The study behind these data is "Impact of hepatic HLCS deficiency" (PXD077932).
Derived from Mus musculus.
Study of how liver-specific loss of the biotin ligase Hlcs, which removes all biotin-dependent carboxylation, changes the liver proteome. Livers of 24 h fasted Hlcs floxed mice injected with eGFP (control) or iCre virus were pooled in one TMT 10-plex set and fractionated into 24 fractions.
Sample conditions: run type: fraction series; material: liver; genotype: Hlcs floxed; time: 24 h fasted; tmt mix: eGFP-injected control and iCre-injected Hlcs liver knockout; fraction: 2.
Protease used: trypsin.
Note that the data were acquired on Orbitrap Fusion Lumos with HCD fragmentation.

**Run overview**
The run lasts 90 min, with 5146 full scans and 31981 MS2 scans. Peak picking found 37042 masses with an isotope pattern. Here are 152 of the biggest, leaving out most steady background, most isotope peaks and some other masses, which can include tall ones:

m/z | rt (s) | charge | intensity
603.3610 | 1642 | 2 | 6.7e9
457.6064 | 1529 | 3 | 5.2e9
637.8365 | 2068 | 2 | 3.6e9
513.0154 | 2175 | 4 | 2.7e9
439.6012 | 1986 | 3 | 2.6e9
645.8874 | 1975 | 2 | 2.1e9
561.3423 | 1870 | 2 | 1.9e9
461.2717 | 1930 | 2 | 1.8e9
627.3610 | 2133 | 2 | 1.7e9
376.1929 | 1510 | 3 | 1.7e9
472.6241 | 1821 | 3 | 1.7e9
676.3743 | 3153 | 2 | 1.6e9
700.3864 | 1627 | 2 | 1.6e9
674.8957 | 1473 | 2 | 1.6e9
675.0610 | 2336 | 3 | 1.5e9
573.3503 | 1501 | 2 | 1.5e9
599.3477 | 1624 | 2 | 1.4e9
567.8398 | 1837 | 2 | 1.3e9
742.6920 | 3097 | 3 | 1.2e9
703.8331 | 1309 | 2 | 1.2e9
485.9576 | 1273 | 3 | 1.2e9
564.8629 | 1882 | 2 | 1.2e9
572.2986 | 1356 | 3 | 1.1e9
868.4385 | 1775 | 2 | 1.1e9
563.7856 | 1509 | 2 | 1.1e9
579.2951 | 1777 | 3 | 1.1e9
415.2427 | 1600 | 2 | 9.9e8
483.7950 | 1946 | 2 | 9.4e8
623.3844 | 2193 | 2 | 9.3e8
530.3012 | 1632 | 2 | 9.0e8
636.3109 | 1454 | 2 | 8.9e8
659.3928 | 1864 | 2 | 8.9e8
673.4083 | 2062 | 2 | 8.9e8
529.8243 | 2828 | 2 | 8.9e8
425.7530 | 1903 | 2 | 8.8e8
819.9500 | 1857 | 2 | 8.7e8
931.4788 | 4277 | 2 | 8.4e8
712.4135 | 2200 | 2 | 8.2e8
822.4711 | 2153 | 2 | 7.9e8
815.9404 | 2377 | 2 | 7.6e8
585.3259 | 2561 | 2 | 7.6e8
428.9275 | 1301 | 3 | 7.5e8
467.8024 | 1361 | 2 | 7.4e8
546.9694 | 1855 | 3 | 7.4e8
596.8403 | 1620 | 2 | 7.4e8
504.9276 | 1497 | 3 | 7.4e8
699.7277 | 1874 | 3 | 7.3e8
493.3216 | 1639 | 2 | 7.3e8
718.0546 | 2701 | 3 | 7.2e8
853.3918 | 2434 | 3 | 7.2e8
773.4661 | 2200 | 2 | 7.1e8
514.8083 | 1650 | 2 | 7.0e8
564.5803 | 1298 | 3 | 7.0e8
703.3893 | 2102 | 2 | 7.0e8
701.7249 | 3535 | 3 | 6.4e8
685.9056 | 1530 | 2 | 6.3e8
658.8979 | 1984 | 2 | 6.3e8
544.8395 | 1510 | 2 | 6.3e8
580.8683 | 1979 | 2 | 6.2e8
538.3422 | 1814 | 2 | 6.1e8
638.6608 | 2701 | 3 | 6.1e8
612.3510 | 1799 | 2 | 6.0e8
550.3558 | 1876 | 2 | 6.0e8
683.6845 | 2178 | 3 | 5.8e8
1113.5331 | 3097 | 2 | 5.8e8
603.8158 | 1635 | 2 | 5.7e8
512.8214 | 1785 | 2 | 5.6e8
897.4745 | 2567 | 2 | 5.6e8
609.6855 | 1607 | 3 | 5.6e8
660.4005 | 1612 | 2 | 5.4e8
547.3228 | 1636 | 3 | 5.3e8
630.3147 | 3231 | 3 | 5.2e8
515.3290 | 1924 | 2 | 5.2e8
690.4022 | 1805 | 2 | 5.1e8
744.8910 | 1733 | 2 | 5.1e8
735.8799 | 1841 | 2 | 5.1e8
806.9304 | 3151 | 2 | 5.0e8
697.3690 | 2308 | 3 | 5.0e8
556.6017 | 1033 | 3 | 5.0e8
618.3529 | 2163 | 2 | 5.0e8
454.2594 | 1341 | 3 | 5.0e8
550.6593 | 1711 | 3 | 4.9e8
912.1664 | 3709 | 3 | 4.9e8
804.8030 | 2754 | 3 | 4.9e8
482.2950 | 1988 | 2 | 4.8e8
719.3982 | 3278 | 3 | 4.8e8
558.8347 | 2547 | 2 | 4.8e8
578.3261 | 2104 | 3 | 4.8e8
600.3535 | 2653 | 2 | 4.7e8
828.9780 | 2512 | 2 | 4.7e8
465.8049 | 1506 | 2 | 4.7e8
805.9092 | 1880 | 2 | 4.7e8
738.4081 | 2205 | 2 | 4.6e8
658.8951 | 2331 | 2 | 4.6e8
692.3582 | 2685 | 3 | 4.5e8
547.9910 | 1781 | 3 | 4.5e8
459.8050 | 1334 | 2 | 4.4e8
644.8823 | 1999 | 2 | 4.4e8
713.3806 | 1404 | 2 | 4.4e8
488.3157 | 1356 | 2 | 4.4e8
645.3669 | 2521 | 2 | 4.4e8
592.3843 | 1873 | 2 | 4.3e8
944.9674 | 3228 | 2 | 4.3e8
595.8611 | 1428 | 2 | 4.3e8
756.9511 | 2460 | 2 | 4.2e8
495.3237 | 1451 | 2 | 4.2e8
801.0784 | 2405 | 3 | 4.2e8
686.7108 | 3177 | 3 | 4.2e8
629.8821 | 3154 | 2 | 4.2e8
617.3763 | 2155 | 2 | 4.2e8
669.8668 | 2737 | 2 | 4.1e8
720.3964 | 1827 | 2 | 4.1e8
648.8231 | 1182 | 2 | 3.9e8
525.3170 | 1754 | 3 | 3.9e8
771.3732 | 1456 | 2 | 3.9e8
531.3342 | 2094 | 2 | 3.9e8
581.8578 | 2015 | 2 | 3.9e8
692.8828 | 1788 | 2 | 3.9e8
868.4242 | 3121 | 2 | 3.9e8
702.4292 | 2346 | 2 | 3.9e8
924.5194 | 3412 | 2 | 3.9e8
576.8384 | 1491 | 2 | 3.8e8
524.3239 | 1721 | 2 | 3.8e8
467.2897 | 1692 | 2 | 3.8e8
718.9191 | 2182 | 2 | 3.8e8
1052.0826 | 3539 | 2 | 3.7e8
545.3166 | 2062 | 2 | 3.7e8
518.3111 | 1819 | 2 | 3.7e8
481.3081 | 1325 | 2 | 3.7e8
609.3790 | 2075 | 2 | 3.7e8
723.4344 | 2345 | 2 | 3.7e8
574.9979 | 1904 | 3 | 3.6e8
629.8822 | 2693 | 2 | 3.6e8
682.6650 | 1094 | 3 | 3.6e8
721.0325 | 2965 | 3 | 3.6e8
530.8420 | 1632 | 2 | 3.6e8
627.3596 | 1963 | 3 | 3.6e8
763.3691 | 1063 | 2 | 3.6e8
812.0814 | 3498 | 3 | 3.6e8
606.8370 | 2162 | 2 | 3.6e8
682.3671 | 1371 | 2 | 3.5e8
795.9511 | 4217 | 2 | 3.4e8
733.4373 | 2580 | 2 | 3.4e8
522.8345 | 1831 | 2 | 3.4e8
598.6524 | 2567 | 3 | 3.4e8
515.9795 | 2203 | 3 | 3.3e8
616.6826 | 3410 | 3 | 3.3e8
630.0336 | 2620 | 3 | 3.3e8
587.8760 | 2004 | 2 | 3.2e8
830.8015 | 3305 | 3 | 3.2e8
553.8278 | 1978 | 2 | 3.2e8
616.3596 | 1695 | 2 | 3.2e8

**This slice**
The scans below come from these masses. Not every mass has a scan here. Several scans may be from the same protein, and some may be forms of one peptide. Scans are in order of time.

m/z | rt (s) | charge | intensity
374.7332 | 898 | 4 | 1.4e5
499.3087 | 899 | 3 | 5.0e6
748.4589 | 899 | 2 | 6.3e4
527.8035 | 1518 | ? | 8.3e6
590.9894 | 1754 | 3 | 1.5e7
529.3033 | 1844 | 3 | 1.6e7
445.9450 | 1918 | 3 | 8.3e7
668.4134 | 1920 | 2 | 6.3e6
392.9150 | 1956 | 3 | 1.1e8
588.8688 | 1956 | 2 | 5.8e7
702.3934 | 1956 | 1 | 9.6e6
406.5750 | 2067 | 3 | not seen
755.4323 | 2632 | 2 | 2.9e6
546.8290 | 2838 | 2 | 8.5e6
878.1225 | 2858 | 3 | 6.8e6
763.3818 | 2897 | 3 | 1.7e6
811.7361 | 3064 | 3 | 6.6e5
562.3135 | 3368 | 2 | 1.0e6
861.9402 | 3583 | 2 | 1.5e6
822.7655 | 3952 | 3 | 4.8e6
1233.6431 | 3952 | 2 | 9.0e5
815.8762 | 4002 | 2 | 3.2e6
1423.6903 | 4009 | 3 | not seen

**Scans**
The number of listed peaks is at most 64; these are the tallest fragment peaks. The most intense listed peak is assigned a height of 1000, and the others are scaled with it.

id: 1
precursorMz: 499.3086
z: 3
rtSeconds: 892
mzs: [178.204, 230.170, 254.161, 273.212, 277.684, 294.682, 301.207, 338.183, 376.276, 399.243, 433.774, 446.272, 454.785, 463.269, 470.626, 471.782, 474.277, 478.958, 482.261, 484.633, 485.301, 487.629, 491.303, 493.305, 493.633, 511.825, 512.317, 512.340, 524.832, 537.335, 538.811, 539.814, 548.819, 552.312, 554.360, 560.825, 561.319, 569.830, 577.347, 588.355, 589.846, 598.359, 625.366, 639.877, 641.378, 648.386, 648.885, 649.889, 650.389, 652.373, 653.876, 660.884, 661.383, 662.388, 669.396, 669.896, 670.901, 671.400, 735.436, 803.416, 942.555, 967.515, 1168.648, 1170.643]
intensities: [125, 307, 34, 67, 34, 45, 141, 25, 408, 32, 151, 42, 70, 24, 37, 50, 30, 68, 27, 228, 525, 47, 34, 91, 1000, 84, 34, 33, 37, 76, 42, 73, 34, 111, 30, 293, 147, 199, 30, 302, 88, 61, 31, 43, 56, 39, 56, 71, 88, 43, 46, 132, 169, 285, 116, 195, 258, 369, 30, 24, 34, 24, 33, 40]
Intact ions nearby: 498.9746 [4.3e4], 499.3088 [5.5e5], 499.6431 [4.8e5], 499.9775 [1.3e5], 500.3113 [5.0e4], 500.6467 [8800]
Proposed sequence: [+229.1629]-APRPTRPDK[+229.1629]
Estimated confidence: secure, 99%
Other candidates: none in contention
From: Large ribosomal subunit protein eL15 (Rpl15, Q9CZM2)
Peak assignments:
* 230.170 = tag ion
* 254.161 = int PR
* 273.212 = a1+
* 277.684 = b3++
* 294.682 = y3++
* 301.207 = b1+
* 376.276 = y1+
* 399.243 = y8+++
* 446.272 = b6-NH3++
* 454.785 = b6++
* 463.269 = y6-NH3++
* 471.782 = y6++
* 474.277 = y2-NH3+
* 491.303 = y2+
* 493.305 = prec-H2O+++
* 493.633 = prec-NH3+++
* 537.335 = b3-NH3+
* 552.312 = b8-NH3++
* 554.360 = b3+
* 560.825 = b8++
* 588.355 = y3+
* 589.846 = y8-NH3++
* 598.359 = y8++
* 735.436 = b5-NH3+
* 942.555 = y6+

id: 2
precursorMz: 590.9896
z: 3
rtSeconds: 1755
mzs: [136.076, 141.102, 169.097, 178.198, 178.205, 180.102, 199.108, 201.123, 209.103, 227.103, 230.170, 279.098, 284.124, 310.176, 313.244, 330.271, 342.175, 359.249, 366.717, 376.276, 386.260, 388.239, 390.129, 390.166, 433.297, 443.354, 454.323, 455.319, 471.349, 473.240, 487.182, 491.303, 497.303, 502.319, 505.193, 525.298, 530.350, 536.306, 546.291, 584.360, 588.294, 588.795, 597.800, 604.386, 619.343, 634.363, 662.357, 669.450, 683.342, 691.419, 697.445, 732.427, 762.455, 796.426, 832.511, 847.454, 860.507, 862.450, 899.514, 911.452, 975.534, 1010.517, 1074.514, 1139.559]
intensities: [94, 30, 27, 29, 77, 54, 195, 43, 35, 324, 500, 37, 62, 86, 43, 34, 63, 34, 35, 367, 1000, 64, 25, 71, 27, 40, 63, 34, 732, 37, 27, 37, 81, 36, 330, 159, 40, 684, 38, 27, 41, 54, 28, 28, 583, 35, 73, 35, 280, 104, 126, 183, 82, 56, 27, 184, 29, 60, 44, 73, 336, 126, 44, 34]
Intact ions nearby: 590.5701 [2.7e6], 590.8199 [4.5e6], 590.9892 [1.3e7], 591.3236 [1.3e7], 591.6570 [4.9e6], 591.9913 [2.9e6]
Proposed sequence: LK[+229.1629]PEYDIM[+15.9949]C[+57.0215]K[+229.1629]
Estimated confidence: secure, 99%
Other candidates: none in contention
From: Obg-like ATPase 1 (Ola1, Q9CZ30)
Peak assignments:
* 136.076 = imm(Y)
* 230.170 = tag ion
* 310.176 = y3-CH4SO++
* 342.175 = y3++
* 359.249 = y1-NH3+
* 376.276 = y1+
* 390.166 = int PEY
* 443.354 = a2+
* 454.323 = b2-NH3+
* 471.349 = b2+
* 505.193 = int PEYD
* 536.306 = y2+
* 584.360 = int K[+229.1629]PE
* 619.343 = y3-CH4SO+
* 669.450 = a4+
* 683.342 = y3+
* 697.445 = b4+
* 732.427 = y4-CH4SO+
* 796.426 = y4+
* 832.511 = a5+
* 847.454 = y5-CH4SO+
* 860.507 = b5+
* 911.452 = y5+
* 975.534 = b6+
* 1010.517 = y6-CH4SO+
* 1074.514 = y6+
* 1139.559 = y7-CH4SO+

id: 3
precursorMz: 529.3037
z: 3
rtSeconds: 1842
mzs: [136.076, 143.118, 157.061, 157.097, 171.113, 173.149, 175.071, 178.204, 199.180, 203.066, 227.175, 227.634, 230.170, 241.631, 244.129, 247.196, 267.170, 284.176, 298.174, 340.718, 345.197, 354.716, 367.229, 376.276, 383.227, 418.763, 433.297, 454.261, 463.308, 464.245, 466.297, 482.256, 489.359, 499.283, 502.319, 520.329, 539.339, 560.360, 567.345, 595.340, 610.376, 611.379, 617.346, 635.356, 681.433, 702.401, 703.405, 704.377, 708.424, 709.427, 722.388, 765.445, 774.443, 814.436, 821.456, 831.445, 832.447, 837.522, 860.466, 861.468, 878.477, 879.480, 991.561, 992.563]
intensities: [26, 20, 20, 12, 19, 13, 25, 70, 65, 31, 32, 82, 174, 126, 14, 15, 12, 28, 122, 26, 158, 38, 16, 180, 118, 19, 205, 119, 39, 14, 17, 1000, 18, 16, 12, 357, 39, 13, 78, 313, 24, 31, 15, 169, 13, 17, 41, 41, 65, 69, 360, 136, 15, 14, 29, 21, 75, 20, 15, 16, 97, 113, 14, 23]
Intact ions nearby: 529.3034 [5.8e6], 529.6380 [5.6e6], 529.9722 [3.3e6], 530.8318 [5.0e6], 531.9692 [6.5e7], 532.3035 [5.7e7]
Proposed sequence: [+229.1629]-DHLLGVSDSGK[+229.1629]
Estimated confidence: secure, 99%
Other candidates: none in contention
From: Guanine deaminase (Gda, Q9R111)
Peak assignments:
* 143.118 = int LG-CO
* 157.097 = int GV
* 171.113 = int LG
* 175.071 = int SD-CO
* 199.180 = int LL-CO
* 203.066 = int SD
* 227.175 = int LL
* 230.170 = tag ion
* 241.631 = b2++
* 244.129 = int GVS
* 298.174 = b3++
* 345.197 = b1+
* 354.716 = b4++
* 376.276 = y1+
* 383.227 = b5++
* 433.297 = y2+
* 454.261 = a2+
* 464.245 = b2-H2O+
* 482.256 = b2+
* 502.319 = y3-H2O+
* 520.329 = y3+
* 567.345 = a3+
* 595.340 = b3+
* 617.346 = y4-H2O+
* 635.356 = y4+
* 704.377 = y5-H2O+
* 708.424 = b4+
* 722.388 = y5+
* 765.445 = b5+
* 821.456 = y6+
* 860.466 = y7-H2O+
* 861.468 = y7-H2O+ isotope
* 878.477 = y7+
* 991.561 = y8+

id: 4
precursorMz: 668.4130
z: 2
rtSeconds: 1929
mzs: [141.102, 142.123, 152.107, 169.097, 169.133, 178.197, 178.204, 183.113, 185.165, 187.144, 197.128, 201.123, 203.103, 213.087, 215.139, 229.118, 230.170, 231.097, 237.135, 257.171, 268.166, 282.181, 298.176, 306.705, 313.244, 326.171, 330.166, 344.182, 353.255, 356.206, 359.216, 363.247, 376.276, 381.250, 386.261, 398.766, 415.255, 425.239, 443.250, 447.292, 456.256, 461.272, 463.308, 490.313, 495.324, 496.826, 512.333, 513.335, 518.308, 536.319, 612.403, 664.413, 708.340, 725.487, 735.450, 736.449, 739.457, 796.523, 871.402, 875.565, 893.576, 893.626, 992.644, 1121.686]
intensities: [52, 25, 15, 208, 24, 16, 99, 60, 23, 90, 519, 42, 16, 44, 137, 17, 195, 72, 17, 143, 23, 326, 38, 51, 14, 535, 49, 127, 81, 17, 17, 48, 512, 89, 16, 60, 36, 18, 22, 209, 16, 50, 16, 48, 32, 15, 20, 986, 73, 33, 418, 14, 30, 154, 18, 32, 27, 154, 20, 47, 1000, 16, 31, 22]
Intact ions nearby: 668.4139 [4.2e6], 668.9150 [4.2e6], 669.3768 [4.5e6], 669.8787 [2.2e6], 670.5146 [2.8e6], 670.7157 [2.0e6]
Proposed sequence: LTEVPALVHK[+229.1629]
Estimated confidence: secure, 99%
Other candidates: none in contention
From: Pregnancy zone protein (Pzp, Q61838)
Peak assignments:
* 141.102 = int PA-CO
* 169.097 = int PA
* 187.144 = a2+
* 197.128 = b2-H2O+
* 201.123 = int EV-CO
* 203.103 = int TE-CO
* 213.087 = int TE-H2O
* 215.139 = b2+
* 229.118 = int EV
* 230.170 = tag ion
* 231.097 = int TE
* 237.135 = int VH
* 268.166 = int VPA
* 282.181 = int PAL
* 326.171 = b3-H2O+
* 330.166 = int TEV
* 344.182 = b3+
* 376.276 = y1+
* 381.250 = int VPAL
* 398.766 = y5++
* 415.255 = a4+
* 425.239 = b4-H2O+
* 443.250 = b4+
* 447.292 = y6++
* 495.324 = y2-H2O+
* 496.826 = y7++
* 513.335 = y2+
* 518.308 = int PALVH
* 612.403 = y3+
* 725.487 = y4+
* 796.523 = y5+
* 893.576 = y6+
* 992.644 = y7+
* 1121.686 = y8+

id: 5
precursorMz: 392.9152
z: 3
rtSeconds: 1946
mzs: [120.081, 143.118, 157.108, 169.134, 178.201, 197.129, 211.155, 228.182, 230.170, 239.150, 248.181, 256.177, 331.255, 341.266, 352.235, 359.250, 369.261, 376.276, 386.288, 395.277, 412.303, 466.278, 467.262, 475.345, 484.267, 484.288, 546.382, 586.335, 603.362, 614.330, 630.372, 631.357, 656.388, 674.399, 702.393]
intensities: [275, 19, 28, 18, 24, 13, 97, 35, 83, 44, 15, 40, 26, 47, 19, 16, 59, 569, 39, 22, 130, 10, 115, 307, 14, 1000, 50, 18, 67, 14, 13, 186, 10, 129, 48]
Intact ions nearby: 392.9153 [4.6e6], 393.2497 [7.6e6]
Proposed sequence: RVIDFAVK[+229.1629]
Estimated confidence: secure, 99%
Other candidates: none in contention
From: Electron transfer flavoprotein subunit beta (Etfb, Q9DCW4)
Peak assignments:
* 120.081 = b2-NH3++
* 228.182 = a2+
* 230.170 = tag ion
* 239.150 = b2-NH3+
* 256.177 = b2+
* 341.266 = a3+
* 352.235 = b3-NH3+
* 359.250 = y1-NH3+
* 369.261 = b3+
* 376.276 = y1+
* 466.278 = b4-H2O+
* 467.262 = b4-NH3+
* 475.345 = y2+
* 484.288 = b4+
* 546.382 = y3+
* 603.362 = a5+
* 614.330 = b5-NH3+
* 631.357 = b5+
* 674.399 = a6+
* 702.393 = b6+

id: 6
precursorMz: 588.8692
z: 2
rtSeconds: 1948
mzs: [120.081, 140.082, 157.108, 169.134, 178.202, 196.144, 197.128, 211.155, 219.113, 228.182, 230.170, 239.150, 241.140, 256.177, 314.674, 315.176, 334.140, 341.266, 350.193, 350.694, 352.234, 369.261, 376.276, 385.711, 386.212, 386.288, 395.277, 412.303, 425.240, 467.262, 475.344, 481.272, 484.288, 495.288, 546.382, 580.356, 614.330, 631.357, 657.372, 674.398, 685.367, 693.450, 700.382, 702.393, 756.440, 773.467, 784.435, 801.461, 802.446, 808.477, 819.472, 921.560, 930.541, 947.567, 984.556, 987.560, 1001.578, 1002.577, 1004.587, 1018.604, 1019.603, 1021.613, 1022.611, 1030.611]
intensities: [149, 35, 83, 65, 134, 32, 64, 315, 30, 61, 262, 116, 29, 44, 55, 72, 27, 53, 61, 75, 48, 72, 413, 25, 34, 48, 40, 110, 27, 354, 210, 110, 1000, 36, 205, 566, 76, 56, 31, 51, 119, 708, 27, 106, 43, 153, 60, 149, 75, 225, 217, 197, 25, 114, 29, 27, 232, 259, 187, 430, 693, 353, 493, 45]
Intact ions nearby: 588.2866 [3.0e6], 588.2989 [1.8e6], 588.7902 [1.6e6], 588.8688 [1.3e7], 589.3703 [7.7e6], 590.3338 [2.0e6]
The same neutral mass as scan 5, at another charge and at about the same time. The peaks in common include that scan's b2+, b3+, b4+, b5+, b6+, y1+, y2+ and y3+.
Proposed sequence: RVIDFAVK[+229.1629]
Estimated confidence: secure, 99%
Other candidates: none in contention
From: Electron transfer flavoprotein subunit beta (Etfb, Q9DCW4)
Peak assignments:
* 120.081 = imm(F)
* 219.113 = int FA
* 228.182 = a2+
* 230.170 = tag ion
* 239.150 = b2-NH3+
* 256.177 = b2+
* 334.140 = int DFA
* 341.266 = a3+
* 352.234 = b3-NH3+
* 369.261 = b3+
* 376.276 = y1+
* 467.262 = b4-NH3+
* 475.344 = y2+
* 484.288 = b4+
* 546.382 = y3+
* 580.356 = prec-NH3++
* 614.330 = b5-NH3+
* 631.357 = b5+
* 674.398 = a6+
* 685.367 = b6-NH3+
* 693.450 = y4+
* 702.393 = b6+
* 773.467 = a7+
* 784.435 = b7-NH3+
* 801.461 = b7+
* 808.477 = y5+
* 921.560 = y6+

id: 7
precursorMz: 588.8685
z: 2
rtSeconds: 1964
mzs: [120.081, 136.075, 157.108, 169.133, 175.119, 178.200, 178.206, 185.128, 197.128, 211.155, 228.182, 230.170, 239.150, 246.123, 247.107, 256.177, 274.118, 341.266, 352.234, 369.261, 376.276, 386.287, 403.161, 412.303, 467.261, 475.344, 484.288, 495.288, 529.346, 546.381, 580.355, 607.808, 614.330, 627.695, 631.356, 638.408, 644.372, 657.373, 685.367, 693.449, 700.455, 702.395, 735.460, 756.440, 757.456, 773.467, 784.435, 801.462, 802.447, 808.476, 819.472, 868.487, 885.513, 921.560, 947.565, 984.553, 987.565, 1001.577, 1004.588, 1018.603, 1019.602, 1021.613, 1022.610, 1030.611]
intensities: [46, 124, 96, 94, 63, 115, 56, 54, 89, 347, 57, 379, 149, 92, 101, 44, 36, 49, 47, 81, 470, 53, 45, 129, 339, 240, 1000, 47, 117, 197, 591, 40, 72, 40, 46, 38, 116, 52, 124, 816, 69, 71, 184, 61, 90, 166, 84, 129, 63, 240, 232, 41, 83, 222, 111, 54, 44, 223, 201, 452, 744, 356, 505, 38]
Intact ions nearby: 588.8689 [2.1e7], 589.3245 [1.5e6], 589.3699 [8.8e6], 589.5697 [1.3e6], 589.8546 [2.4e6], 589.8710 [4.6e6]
Same neutral mass as scan 5, in a different charge state and at about the same time. Shared peaks include that scan's b2+, b3+, b4+, b5+, b6+, y1+, y2+ and y3+.
Proposed sequence: RVIDFAVK[+229.1629]
Estimated confidence: secure, 99%
Other candidates: none in contention
From: Electron transfer flavoprotein subunit beta (Etfb, Q9DCW4)
Peak assignments:
* 120.081 = imm(F)
* 228.182 = a2+
* 230.170 = tag ion
* 239.150 = b2-NH3+
* 256.177 = b2+
* 341.266 = a3+
* 352.234 = b3-NH3+
* 369.261 = b3+
* 376.276 = y1+
* 467.261 = b4-NH3+
* 475.344 = y2+
* 484.288 = b4+
* 546.381 = y3+
* 580.355 = prec-NH3++
* 614.330 = b5-NH3+
* 631.356 = b5+
* 685.367 = b6-NH3+
* 693.449 = y4+
* 702.395 = b6+
* 773.467 = a7+
* 784.435 = b7-NH3+
* 801.462 = b7+
* 808.476 = y5+
* 921.560 = y6+

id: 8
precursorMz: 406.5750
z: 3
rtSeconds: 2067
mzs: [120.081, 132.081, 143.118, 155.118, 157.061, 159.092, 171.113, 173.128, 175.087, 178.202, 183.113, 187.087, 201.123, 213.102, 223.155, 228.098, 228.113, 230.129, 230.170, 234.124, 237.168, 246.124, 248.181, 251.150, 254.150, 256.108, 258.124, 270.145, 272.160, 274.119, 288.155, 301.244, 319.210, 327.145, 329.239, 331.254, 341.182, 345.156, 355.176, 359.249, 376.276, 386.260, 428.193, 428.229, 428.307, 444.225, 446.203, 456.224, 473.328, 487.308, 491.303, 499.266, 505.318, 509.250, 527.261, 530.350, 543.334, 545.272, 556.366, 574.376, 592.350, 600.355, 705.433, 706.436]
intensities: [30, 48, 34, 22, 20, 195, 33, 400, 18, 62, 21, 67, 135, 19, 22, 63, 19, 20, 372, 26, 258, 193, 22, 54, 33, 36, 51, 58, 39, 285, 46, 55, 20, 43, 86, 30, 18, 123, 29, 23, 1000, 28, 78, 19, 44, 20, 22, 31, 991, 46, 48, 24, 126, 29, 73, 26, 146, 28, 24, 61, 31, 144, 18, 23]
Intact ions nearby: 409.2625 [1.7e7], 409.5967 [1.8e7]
Proposed sequence: TVSWAVTPK[+229.1629]
Estimated confidence: secure, 99%
Other candidates: none in contention
From: Pregnancy zone protein (Pzp, Q61838)
Peak assignments:
* 143.118 = int AV-CO
* 159.092 = imm(W)
* 171.113 = int AV
* 173.128 = a2+
* 183.113 = b2-H2O+
* 201.123 = b2+
* 230.129 = int WA-CO
* 230.170 = tag ion
* 237.168 = y2++
* 246.124 = int SW-CO
* 254.150 = int AVT-H2O
* 256.108 = int SW-H2O
* 258.124 = int WA
* 270.145 = b3-H2O+
* 272.160 = int AVT
* 274.119 = int SW
* 288.155 = b3+
* 327.145 = int SWA-H2O
* 345.156 = int SWA
* 359.249 = y1-NH3+
* 376.276 = y1+
* 444.225 = int VSWA
* 456.224 = b4-H2O+
* 473.328 = y2+
* 527.261 = b5-H2O+
* 545.272 = b5+
* 556.366 = y3-H2O+
* 574.376 = y3+

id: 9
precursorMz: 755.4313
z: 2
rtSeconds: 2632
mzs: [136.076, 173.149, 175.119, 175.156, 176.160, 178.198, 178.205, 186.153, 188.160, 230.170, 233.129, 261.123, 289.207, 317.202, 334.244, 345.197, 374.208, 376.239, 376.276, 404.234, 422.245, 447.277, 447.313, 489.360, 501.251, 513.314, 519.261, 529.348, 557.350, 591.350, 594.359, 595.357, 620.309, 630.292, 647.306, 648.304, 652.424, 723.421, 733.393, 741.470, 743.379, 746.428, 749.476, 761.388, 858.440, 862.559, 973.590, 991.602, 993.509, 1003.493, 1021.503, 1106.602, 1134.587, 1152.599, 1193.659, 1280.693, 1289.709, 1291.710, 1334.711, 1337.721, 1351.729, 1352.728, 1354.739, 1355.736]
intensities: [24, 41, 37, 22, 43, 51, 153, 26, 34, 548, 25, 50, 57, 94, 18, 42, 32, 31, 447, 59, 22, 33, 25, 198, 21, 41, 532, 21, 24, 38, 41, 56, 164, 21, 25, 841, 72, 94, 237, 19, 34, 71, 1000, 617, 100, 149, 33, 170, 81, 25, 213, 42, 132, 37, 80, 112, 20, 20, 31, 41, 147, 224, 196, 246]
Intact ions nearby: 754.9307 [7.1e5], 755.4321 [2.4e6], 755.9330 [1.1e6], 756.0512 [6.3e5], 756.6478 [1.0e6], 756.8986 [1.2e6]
Proposed sequence: [+229.1629]-SSDELPYLK[+229.1629]
Estimated confidence: secure, 99%
Other candidates: none in contention
From: 6-phosphofructo-2-kinase/fructose-2,6-bisphosphatase 1 (Pfkfb1, P70266)
Peak assignments:
* 136.076 = imm(Y)
* 230.170 = tag ion
* 233.129 = int PY-CO
* 261.123 = int PY
* 289.207 = a1+
* 317.202 = b1+
* 374.208 = int LPY
* 376.239 = a2+
* 376.276 = y1+
* 404.234 = b2+
* 489.360 = y2+
* 501.251 = b3-H2O+
* 519.261 = b3+
* 620.309 = a4+
* 630.292 = b4-H2O+
* 648.304 = b4+
* 652.424 = y3+
* 733.393 = a5+
* 743.379 = b5-H2O+
* 746.428 = prec-H2O++
* 749.476 = y4+
* 761.388 = b5+
* 858.440 = b6+
* 862.559 = y5+
* 973.590 = y6-H2O+
* 991.602 = y6+
* 993.509 = a7+
* 1003.493 = b7-H2O+
* 1021.503 = b7+
* 1134.587 = b8+
* 1193.659 = y8+

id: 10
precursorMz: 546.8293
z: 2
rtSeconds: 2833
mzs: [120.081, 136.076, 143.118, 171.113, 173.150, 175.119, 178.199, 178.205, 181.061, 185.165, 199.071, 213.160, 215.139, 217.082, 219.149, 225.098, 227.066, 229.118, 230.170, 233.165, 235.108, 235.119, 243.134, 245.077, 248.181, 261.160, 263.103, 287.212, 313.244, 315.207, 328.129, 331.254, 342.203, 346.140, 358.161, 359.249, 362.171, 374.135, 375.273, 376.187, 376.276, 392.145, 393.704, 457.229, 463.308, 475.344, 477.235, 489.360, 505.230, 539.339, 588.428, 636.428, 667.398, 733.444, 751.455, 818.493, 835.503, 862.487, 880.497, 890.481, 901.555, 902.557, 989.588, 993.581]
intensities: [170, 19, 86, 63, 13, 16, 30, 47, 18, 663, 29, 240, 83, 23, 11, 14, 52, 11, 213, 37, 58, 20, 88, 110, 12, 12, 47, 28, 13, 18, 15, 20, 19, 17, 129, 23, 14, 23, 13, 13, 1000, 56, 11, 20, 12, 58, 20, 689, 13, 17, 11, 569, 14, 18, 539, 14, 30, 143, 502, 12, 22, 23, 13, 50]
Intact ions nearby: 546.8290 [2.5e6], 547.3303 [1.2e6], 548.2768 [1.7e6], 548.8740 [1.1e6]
Proposed sequence: VLEDFLK[+229.1629]
Estimated confidence: secure, 99%
Other candidates: none in contention
From: 6-phosphofructo-2-kinase/fructose-2,6-bisphosphatase 1 (Pfkfb1, P70266)
Peak assignments:
* 120.081 = imm(F)
* 185.165 = a2+
* 213.160 = b2+
* 215.139 = int LE-CO
* 217.082 = int ED-CO
* 227.066 = int ED-H2O
* 230.170 = tag ion
* 233.165 = int FL-CO
* 235.108 = int DF-CO
* 243.134 = int LE
* 245.077 = int ED
* 261.160 = int FL
* 263.103 = int DF
* 342.203 = b3+
* 358.161 = int LED
* 359.249 = y1-NH3+
* 374.135 = int EDF-H2O
* 376.187 = int DFL
* 376.276 = y1+
* 392.145 = int EDF
* 457.229 = b4+
* 489.360 = y2+
* 505.230 = int LEDF
* 636.428 = y3+
* 733.444 = y4-H2O+
* 751.455 = y4+
* 862.487 = y5-H2O+
* 880.497 = y5+
* 993.581 = y6+

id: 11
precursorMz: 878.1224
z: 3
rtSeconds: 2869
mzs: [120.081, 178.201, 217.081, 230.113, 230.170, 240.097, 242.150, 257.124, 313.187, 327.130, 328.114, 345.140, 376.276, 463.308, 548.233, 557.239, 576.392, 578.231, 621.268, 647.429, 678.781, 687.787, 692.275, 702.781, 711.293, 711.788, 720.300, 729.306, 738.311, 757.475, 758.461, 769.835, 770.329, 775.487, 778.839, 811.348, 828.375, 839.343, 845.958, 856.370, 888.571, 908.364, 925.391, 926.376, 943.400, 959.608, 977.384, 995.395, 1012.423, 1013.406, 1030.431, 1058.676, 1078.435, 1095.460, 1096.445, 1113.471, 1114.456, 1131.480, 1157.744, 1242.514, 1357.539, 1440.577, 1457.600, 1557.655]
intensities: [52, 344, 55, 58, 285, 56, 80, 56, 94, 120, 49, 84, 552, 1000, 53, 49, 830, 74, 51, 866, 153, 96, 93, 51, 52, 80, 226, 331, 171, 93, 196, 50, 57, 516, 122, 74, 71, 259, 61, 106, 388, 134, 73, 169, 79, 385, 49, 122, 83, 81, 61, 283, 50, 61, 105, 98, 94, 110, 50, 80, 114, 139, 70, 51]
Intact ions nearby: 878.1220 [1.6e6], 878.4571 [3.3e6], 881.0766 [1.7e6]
Proposed sequence: QQNSHGGFSSTQDTVVALQALSK[+229.1629]
Estimated confidence: secure, 99%
Other candidates: none in contention
From: Pregnancy zone protein (Pzp, Q61838)
Peak assignments:
* 120.081 = imm(F)
* 217.081 = int DT
* 230.113 = int TQ
* 230.170 = tag ion
* 240.097 = b2-NH3+
* 242.150 = int LQ
* 257.124 = b2+
* 313.187 = int ALQ
* 327.130 = int TQD-H2O
* 345.140 = int TQD
* 376.276 = y1+
* 463.308 = y2+
* 557.239 = b11-H2O++
* 576.392 = y3+
* 578.231 = b5-NH3+
* 621.268 = b12-H2O++
* 647.429 = y4+
* 678.781 = b13-H2O++
* 687.787 = b13++
* 692.275 = b7-NH3+
* 729.306 = b14-H2O++
* 738.311 = b14++
* 757.475 = y5-H2O+
* 758.461 = y5-NH3+
* 775.487 = y5+
* 778.839 = b15-H2O++
* 828.375 = b16-H2O++
* 839.343 = b8-NH3+
* 856.370 = b8+
* 888.571 = y6+
* 925.391 = b9-H2O+
* 926.376 = b9-NH3+
* 943.400 = b9+
* 959.608 = y7+
* 1012.423 = b10-H2O+
* 1013.406 = b10-NH3+
* 1030.431 = b10+
* 1058.676 = y8+
* 1113.471 = b11-H2O+
* 1114.456 = b11-NH3+
* 1131.480 = b11+
* 1157.744 = y9+
* 1242.514 = b12-NH3+
* 1357.539 = b13-NH3+
* 1457.600 = b14-H2O+
* 1557.655 = b15-NH3+

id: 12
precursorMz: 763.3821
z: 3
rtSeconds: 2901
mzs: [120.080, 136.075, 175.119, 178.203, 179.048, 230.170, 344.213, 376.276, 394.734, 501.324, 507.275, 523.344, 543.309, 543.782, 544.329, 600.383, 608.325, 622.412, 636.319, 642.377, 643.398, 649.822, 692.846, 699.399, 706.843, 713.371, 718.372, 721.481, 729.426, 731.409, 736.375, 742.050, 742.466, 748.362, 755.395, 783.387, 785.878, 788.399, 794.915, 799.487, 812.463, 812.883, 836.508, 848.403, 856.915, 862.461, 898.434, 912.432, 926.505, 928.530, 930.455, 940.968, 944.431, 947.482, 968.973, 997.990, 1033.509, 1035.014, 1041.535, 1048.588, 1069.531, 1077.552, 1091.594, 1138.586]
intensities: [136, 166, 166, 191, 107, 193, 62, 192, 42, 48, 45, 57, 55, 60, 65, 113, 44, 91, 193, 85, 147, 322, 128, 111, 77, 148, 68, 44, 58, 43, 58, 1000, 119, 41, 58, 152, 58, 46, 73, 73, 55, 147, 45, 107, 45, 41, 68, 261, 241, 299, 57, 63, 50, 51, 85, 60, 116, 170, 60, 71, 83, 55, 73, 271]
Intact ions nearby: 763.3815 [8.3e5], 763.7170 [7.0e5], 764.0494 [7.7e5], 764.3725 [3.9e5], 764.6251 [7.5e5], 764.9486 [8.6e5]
Proposed sequence: [+229.1629]-NYEFFRPDNM[+15.9949]EAQLIR
Estimated confidence: secure, 99%
Other candidates: none in contention
From: 6-phosphofructo-2-kinase/fructose-2,6-bisphosphatase 1 (Pfkfb1, P70266)
Peak assignments:
* 120.080 = imm(F)
* 136.075 = imm(Y)
* 175.119 = y1+
* 230.170 = tag ion
* 344.213 = b1+
* 507.275 = b2+
* 543.782 = b6++
* 600.383 = y5+
* 608.325 = a3+
* 636.319 = b3+
* 649.822 = b8++
* 706.843 = b9++
* 729.426 = y6+
* 742.050 = prec-CH4SO+++
* 755.395 = a4+
* 783.387 = b4+
* 812.463 = y7-CH4SO+
* 926.505 = y8-CH4SO+
* 930.455 = b5+
* 944.431 = b13++
* 1041.535 = y9-CH4SO+
* 1069.531 = b6-NH3+
* 1138.586 = y10-CH4SO+

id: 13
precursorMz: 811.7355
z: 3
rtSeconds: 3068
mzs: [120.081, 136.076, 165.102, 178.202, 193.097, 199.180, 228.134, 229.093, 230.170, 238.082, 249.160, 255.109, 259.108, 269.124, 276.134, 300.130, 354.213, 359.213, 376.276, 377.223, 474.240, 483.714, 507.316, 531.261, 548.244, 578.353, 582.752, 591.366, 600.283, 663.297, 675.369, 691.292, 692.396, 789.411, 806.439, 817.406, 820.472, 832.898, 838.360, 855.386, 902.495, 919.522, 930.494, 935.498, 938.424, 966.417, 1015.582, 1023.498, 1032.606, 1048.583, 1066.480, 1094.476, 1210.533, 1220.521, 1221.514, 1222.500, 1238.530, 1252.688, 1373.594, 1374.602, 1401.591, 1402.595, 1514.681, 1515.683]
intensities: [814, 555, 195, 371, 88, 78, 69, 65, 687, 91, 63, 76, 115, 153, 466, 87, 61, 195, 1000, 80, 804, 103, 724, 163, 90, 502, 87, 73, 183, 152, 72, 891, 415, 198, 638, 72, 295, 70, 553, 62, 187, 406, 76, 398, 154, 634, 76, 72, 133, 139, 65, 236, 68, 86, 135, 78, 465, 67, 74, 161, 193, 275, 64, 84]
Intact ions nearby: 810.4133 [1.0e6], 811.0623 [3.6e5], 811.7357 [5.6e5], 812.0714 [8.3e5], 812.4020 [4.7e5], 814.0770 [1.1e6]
Proposed sequence: [+229.1629]-EN[+0.9840]GC[+57.0215]FQQSGYLLNNAMK[+229.1629]
Estimated confidence: secure, 99%
Other candidates: none in contention
From: Pregnancy zone protein (Pzp, Q61838)
Peak assignments:
* 120.081 = imm(F)
* 136.076 = imm(Y)
* 228.134 = int LN
* 229.093 = int NN
* 230.170 = tag ion
* 276.134 = int FQ
* 300.130 = int NNA
* 359.213 = b1+
* 376.276 = y1+
* 474.240 = b2+
* 507.316 = y2+
* 531.261 = b3+
* 578.353 = y3+
* 663.297 = a4+
* 675.369 = y4-NH3+
* 691.292 = b4+
* 692.396 = y4+
* 789.411 = y5-NH3+
* 806.439 = y5+
* 838.360 = b5+
* 902.495 = y6-NH3+
* 919.522 = y6+
* 938.424 = a6+
* 966.417 = b6+
* 1015.582 = y7-NH3+
* 1032.606 = y7+
* 1066.480 = a7+
* 1094.476 = b7+
* 1210.533 = a9+
* 1220.521 = b9-H2O+
* 1221.514 = b9-NH3+
* 1238.530 = b9+
* 1252.688 = y9+
* 1373.594 = a10+
* 1401.591 = b10+
* 1402.595 = b10+ isotope
* 1514.681 = b11+
* 1515.683 = b11+ isotope

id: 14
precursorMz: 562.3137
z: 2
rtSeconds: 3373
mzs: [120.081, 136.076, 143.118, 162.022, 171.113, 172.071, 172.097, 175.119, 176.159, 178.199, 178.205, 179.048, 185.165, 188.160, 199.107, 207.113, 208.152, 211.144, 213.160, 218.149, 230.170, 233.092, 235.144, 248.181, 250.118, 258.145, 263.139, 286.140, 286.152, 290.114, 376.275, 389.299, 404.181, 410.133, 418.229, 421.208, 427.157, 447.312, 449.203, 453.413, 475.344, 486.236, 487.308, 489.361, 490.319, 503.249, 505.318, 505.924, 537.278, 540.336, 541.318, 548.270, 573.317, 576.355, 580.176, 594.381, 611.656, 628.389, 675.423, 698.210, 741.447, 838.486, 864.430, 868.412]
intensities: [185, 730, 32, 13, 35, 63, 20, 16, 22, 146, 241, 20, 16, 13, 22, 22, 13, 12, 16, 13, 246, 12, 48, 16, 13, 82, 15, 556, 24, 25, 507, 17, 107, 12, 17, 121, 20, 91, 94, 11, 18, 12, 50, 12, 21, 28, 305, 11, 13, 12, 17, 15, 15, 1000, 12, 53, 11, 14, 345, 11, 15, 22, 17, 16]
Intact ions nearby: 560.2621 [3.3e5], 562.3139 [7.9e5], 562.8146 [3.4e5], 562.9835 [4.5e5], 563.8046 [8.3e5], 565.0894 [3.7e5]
Proposed sequence: LGDYADLK[+229.1629]
Estimated confidence: probable, 90%
Other candidates: none in contention
From: Spectrin alpha chain, erythrocytic 1 (Spta1, P08032)
Peak assignments:
* 136.076 = imm(Y)
* 143.118 = a2+
* 171.113 = b2+
* 230.170 = tag ion
* 258.145 = a3+
* 286.140 = b3+
* 376.275 = y1+
* 421.208 = a4+
* 449.203 = b4+
* 489.361 = y2+
* 675.423 = y4+
* 838.486 = y5+

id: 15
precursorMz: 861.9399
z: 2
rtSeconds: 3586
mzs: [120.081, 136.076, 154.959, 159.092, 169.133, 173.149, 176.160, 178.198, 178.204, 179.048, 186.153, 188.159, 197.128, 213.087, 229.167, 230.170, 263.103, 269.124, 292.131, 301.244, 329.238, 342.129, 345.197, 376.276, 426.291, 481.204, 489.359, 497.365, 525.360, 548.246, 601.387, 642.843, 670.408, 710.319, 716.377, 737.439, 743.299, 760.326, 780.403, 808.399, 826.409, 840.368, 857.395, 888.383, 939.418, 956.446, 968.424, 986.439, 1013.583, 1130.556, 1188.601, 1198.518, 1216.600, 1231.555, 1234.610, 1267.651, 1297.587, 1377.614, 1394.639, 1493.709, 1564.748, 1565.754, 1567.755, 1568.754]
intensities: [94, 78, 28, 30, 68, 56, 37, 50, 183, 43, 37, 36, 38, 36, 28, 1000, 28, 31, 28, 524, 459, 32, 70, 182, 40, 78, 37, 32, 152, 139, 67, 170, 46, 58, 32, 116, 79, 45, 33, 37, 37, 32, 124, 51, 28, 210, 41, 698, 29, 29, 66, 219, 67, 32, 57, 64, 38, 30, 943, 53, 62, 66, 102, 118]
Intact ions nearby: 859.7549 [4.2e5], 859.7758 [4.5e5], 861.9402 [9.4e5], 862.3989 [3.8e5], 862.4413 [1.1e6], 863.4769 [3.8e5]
Proposed sequence: [+229.1629]-VPVPDERFDFLC[+57.0215]
Estimated confidence: secure, 98%
Other candidates: none in contention
From: Obg-like ATPase 1 (Ola1, Q9CZ30)
Peak assignments:
* 120.081 = imm(F)
* 169.133 = int PV-CO
* 179.048 = y1+
* 197.128 = int PV
* 213.087 = int PD
* 230.170 = tag ion
* 263.103 = int FD
* 292.131 = y2+
* 301.244 = a1+
* 329.238 = b1+
* 342.129 = int PDE
* 426.291 = b2+
* 497.365 = a3+
* 525.360 = b3+
* 548.246 = int DERF
* 642.843 = b9++
* 716.377 = b10++
* 737.439 = b5+
* 760.326 = int PDERFD
* 840.368 = y6-NH3+
* 857.395 = y6+
* 968.424 = y7-H2O+
* 986.439 = y7+
* 1198.518 = y9+
* 1267.651 = b9-NH3+
* 1297.587 = y10+
* 1377.614 = y11-NH3+
* 1394.639 = y11+

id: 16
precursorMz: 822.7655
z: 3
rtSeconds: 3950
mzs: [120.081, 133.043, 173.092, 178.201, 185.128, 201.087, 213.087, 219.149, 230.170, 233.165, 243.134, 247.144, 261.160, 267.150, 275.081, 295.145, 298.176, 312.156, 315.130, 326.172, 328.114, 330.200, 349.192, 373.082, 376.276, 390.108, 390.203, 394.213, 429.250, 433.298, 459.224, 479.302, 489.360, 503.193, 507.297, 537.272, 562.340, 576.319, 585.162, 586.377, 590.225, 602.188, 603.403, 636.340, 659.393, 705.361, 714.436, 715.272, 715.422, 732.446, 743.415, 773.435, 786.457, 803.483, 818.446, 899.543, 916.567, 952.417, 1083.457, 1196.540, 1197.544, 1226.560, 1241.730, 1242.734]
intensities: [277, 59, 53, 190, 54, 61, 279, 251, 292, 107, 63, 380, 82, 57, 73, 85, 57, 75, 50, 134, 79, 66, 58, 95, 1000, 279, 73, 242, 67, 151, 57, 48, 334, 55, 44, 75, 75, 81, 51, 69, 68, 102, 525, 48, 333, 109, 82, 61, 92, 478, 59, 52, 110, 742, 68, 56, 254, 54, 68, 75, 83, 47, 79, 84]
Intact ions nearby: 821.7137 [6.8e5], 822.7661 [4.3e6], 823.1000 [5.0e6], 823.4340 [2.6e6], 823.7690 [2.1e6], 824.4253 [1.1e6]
Proposed sequence: VFFIESIC[+57.0215]NDPDIIAENIK[+229.1629]
Estimated confidence: secure, 99%
Other candidates: none in contention
From: 6-phosphofructo-2-kinase/fructose-2,6-bisphosphatase 1 (Pfkfb1, P70266)
Peak assignments:
* 120.081 = imm(F)
* 133.043 = imm(C(cam))
* 173.092 = int AE-CO
* 185.128 = int IA
* 201.087 = int AE
* 213.087 = int DP
* 219.149 = a2+
* 230.170 = tag ion
* 233.165 = int FI-CO
* 243.134 = int IE
* 247.144 = b2+
* 261.160 = int FI
* 267.150 = int FF-CO
* 275.081 = int C[+57.0215]N
* 295.145 = int FF
* 315.130 = int AEN
* 326.172 = int PDI
* 328.114 = int DPD
* 376.276 = y1+
* 390.108 = int C[+57.0215]ND
* 390.203 = int FIE
* 394.213 = b3+
* 479.302 = a4+
* 489.360 = y2+
* 503.193 = int IC[+57.0215]ND
* 507.297 = b4+
* 537.272 = int FFIE
* 586.377 = y3-NH3+
* 603.403 = y3+
* 636.340 = b5+
* 705.361 = b6-H2O+
* 714.436 = y4-H2O+
* 715.422 = y4-NH3+
* 732.446 = y4+
* 786.457 = y5-NH3+
* 803.483 = y5+
* 818.446 = b7-H2O+
* 899.543 = y6-NH3+
* 916.567 = y6+
* 1241.730 = y9+
* 1242.734 = y9+ isotope

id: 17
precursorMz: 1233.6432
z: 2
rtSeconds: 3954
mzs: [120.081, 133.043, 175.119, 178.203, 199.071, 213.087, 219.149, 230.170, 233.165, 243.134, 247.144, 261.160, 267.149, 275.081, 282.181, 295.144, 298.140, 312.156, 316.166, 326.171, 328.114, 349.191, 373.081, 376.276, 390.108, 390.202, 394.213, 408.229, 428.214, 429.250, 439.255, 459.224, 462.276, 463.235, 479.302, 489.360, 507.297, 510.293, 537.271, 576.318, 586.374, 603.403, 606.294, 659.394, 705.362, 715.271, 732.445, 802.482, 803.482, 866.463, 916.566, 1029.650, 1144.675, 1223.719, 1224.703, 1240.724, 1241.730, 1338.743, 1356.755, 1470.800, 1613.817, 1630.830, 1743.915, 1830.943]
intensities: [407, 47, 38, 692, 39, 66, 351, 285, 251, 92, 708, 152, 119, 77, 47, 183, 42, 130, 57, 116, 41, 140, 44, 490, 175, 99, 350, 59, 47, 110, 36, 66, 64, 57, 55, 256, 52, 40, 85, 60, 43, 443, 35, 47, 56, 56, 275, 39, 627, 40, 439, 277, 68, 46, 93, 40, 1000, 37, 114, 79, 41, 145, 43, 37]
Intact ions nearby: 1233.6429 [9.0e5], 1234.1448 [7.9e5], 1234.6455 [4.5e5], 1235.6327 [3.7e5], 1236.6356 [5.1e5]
Same neutral mass as scan 16, at another charge and at about the same time. Recurring here: scan 16's b4+, y1+, y2+, y3+, y4+, y5+, y6+ and y9+.
Proposed sequence: VFFIESIC[+57.0215]NDPDIIAENIK[+229.1629]
Estimated confidence: secure, 99%
Other candidates: none in contention
From: 6-phosphofructo-2-kinase/fructose-2,6-bisphosphatase 1 (Pfkfb1, P70266)
Peak assignments:
* 120.081 = imm(F)
* 133.043 = imm(C(cam))
* 213.087 = int DP
* 219.149 = a2+
* 230.170 = tag ion
* 233.165 = int FI-CO
* 243.134 = int IE
* 247.144 = b2+
* 261.160 = int FI
* 267.149 = int FF-CO
* 275.081 = int C[+57.0215]N
* 295.144 = int FF
* 326.171 = int PDI
* 328.114 = int DPD
* 376.276 = y1+
* 390.108 = int C[+57.0215]ND
* 390.202 = int FIE
* 394.213 = b3+
* 408.229 = int FFI
* 428.214 = int IAEN
* 439.255 = int PDII
* 479.302 = a4+
* 489.360 = y2+
* 507.297 = b4+
* 510.293 = int PDIIA
* 537.271 = int FFIE
* 586.374 = y3-NH3+
* 603.403 = y3+
* 705.362 = b6-H2O+
* 732.445 = y4+
* 803.482 = y5+
* 916.566 = y6+
* 1029.650 = y7+
* 1144.675 = y8+
* 1223.719 = y9-H2O+
* 1224.703 = y9-NH3+
* 1241.730 = y9+
* 1338.743 = y10-H2O+
* 1356.755 = y10+
* 1470.800 = y11+
* 1613.817 = y12-NH3+
* 1630.830 = y12+
* 1743.915 = y13+
* 1830.943 = y14+

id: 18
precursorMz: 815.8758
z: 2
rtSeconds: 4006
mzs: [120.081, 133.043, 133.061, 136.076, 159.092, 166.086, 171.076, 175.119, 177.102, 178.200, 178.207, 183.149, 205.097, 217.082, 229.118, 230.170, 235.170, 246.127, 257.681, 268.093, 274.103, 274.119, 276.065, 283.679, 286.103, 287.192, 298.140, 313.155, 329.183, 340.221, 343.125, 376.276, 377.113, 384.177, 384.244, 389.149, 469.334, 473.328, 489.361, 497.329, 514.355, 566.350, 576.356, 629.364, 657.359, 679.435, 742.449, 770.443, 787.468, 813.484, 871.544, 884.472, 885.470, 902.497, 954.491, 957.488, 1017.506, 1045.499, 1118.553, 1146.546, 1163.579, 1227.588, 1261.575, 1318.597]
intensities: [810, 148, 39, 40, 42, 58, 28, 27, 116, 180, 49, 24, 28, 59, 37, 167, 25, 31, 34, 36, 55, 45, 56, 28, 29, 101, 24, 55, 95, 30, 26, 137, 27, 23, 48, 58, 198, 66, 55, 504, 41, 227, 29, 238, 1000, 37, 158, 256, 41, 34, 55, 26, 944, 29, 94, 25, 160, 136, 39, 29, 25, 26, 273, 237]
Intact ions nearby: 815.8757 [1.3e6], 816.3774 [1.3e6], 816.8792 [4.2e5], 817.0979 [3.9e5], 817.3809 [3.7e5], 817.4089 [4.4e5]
Proposed sequence: [+229.1629]-GPLC[+57.0215]IDC[+57.0215]TDGFF
Estimated confidence: secure, 99%
Other candidates: none in contention
From: Protein disulfide isomerase Creld2 (Creld2, Q9CYA0)
Peak assignments:
* 120.081 = imm(F)
* 133.043 = imm(C(cam))
* 166.086 = y1+
* 177.102 = int GF-CO
* 205.097 = int GF
* 217.082 = int TD
* 229.118 = int ID
* 230.170 = tag ion
* 246.127 = int LC[+57.0215]-CO
* 274.103 = int TDG
* 274.119 = int LC[+57.0215]
* 276.065 = int DC[+57.0215]
* 287.192 = b1+
* 313.155 = y2+
* 377.113 = int DC[+57.0215]T
* 384.244 = b2+
* 389.149 = int C[+57.0215]ID
* 469.334 = a3+
* 497.329 = b3+
* 629.364 = a4+
* 657.359 = b4+
* 742.449 = a5+
* 770.443 = b5+
* 885.470 = b6+
* 1017.506 = a7+
* 1045.499 = b7+
* 1118.553 = a8+
* 1146.546 = b8+
* 1261.575 = b9+
* 1318.597 = b10+

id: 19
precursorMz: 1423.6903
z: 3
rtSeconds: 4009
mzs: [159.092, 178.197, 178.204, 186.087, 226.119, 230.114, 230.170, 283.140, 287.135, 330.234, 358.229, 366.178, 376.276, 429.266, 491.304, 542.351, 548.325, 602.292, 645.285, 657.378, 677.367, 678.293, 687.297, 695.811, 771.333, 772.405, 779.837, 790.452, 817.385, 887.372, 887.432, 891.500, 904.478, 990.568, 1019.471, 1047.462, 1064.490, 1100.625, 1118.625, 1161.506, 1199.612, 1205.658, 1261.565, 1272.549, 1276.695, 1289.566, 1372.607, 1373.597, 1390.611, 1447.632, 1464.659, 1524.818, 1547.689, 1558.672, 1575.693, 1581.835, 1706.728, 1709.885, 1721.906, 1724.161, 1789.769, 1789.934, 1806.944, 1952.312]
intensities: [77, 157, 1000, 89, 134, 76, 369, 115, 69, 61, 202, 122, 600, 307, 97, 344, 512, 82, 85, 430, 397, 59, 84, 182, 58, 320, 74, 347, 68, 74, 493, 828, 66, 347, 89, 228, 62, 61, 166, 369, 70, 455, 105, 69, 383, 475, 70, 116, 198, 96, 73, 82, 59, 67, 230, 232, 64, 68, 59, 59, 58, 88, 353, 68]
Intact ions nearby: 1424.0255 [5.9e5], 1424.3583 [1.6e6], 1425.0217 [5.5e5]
Proposed sequence: [+229.1629]-QAIDDDC[+57.0215]NQTGQMTAGLLDWPQGTFASQVTLEGDK[+229.1629]
Estimated confidence: secure, 99%
Other candidates: none in contention
From: Electron transfer flavoprotein subunit beta (Etfb, Q9DCW4)
Peak assignments:
* 159.092 = imm(W)
* 186.087 = int GQ
* 226.119 = int PQ
* 230.114 = int QT
* 230.170 = tag ion
* 283.140 = int PQG
* 287.135 = int QTG
* 330.234 = a1+
* 358.229 = b1+
* 376.276 = y1+
* 429.266 = b2+
* 491.304 = y2+
* 542.351 = b3+
* 548.325 = y3+
* 602.292 = int PQGTFA
* 657.378 = b4+
* 677.367 = y4+
* 772.405 = b5+
* 790.452 = y5+
* 887.432 = b6+
* 891.500 = y6+
* 990.568 = y7+
* 1019.471 = a7+
* 1047.462 = b7+
* 1100.625 = y8-H2O+
* 1118.625 = y8+
* 1161.506 = b8+
* 1205.658 = y9+
* 1261.565 = a9+
* 1272.549 = b9-NH3+
* 1276.695 = y10+
* 1289.566 = b9+
* 1372.607 = b10-H2O+
* 1373.597 = b10-NH3+
* 1390.611 = b10+
* 1447.632 = b11+
* 1524.818 = y12+
* 1547.689 = a12+
* 1558.672 = b12-NH3+
* 1575.693 = b12+
* 1581.835 = y13+
* 1706.728 = b13+
* 1709.885 = y14+
* 1789.769 = b14-H2O+
* 1789.934 = y15-NH3+
* 1806.944 = y15+

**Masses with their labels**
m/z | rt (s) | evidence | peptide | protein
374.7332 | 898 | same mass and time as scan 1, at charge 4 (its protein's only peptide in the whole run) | [+229.1629]-APRPTRPDK[+229.1629] | Rpl15 (rests on one peptide)
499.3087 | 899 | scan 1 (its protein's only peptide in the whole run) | [+229.1629]-APRPTRPDK[+229.1629] | Rpl15 (rests on one peptide)
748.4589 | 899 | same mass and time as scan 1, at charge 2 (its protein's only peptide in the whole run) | [+229.1629]-APRPTRPDK[+229.1629] | Rpl15 (rests on one peptide)
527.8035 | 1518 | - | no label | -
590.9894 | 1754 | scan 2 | LK[+229.1629]PEYDIM[+15.9949]C[+57.0215]K[+229.1629] | Ola1
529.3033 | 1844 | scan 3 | [+229.1629]-DHLLGVSDSGK[+229.1629] | Gda
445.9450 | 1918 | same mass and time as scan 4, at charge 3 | LTEVPALVHK[+229.1629] | Pzp
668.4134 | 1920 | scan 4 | LTEVPALVHK[+229.1629] | Pzp
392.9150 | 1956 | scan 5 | RVIDFAVK[+229.1629] | Etfb
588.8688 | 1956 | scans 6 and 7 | RVIDFAVK[+229.1629] | Etfb
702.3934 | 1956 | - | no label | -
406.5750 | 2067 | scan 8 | TVSWAVTPK[+229.1629] | Pzp
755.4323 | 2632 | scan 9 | [+229.1629]-SSDELPYLK[+229.1629] | Pfkfb1
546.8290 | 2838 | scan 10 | VLEDFLK[+229.1629] | Pfkfb1
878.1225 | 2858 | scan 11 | QQNSHGGFSSTQDTVVALQALSK[+229.1629] | Pzp
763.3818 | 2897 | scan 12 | [+229.1629]-NYEFFRPDNM[+15.9949]EAQLIR | Pfkfb1
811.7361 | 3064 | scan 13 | [+229.1629]-EN[+0.9840]GC[+57.0215]FQQSGYLLNNAMK[+229.1629] | Pzp
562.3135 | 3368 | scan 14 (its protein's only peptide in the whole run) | LGDYADLK[+229.1629] | Spta1 (rests on one peptide)
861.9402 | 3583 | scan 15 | [+229.1629]-VPVPDERFDFLC[+57.0215] | Ola1
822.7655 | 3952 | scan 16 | VFFIESIC[+57.0215]NDPDIIAENIK[+229.1629] | Pfkfb1
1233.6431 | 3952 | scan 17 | VFFIESIC[+57.0215]NDPDIIAENIK[+229.1629] | Pfkfb1
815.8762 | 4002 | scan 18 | [+229.1629]-GPLC[+57.0215]IDC[+57.0215]TDGFF | Creld2
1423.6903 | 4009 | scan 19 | [+229.1629]-QAIDDDC[+57.0215]NQTGQMTAGLLDWPQGTFASQVTLEGDK[+229.1629] | Etfb

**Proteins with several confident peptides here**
- Scans 2 and 15: 2 peptides of Obg-like ATPase 1 (Ola1, Q9CZ30). These scans cover residues 64-75 and 179-188 of its 396 residues.
- Scans 4, 8, 11 and 13: 4 peptides of Pregnancy zone protein (Pzp, Q61838). These scans cover residues 867-875, 899-908, 1089-1105 and 1259-1281 of its 1495 residues.
- Scans 5, 6, 7 and 19: 2 peptides of Electron transfer flavoprotein subunit beta (Etfb, Q9DCW4). These scans cover residues 12-19 and 125-159 of its 255 residues.
- Scans 9, 10, 12, 16 and 17: 4 peptides of 6-phosphofructo-2-kinase/fructose-2,6-bisphosphatase 1 (Pfkfb1, P70266). These scans cover residues 90-105, 154-172, 189-195 and 408-416 of its 471 residues.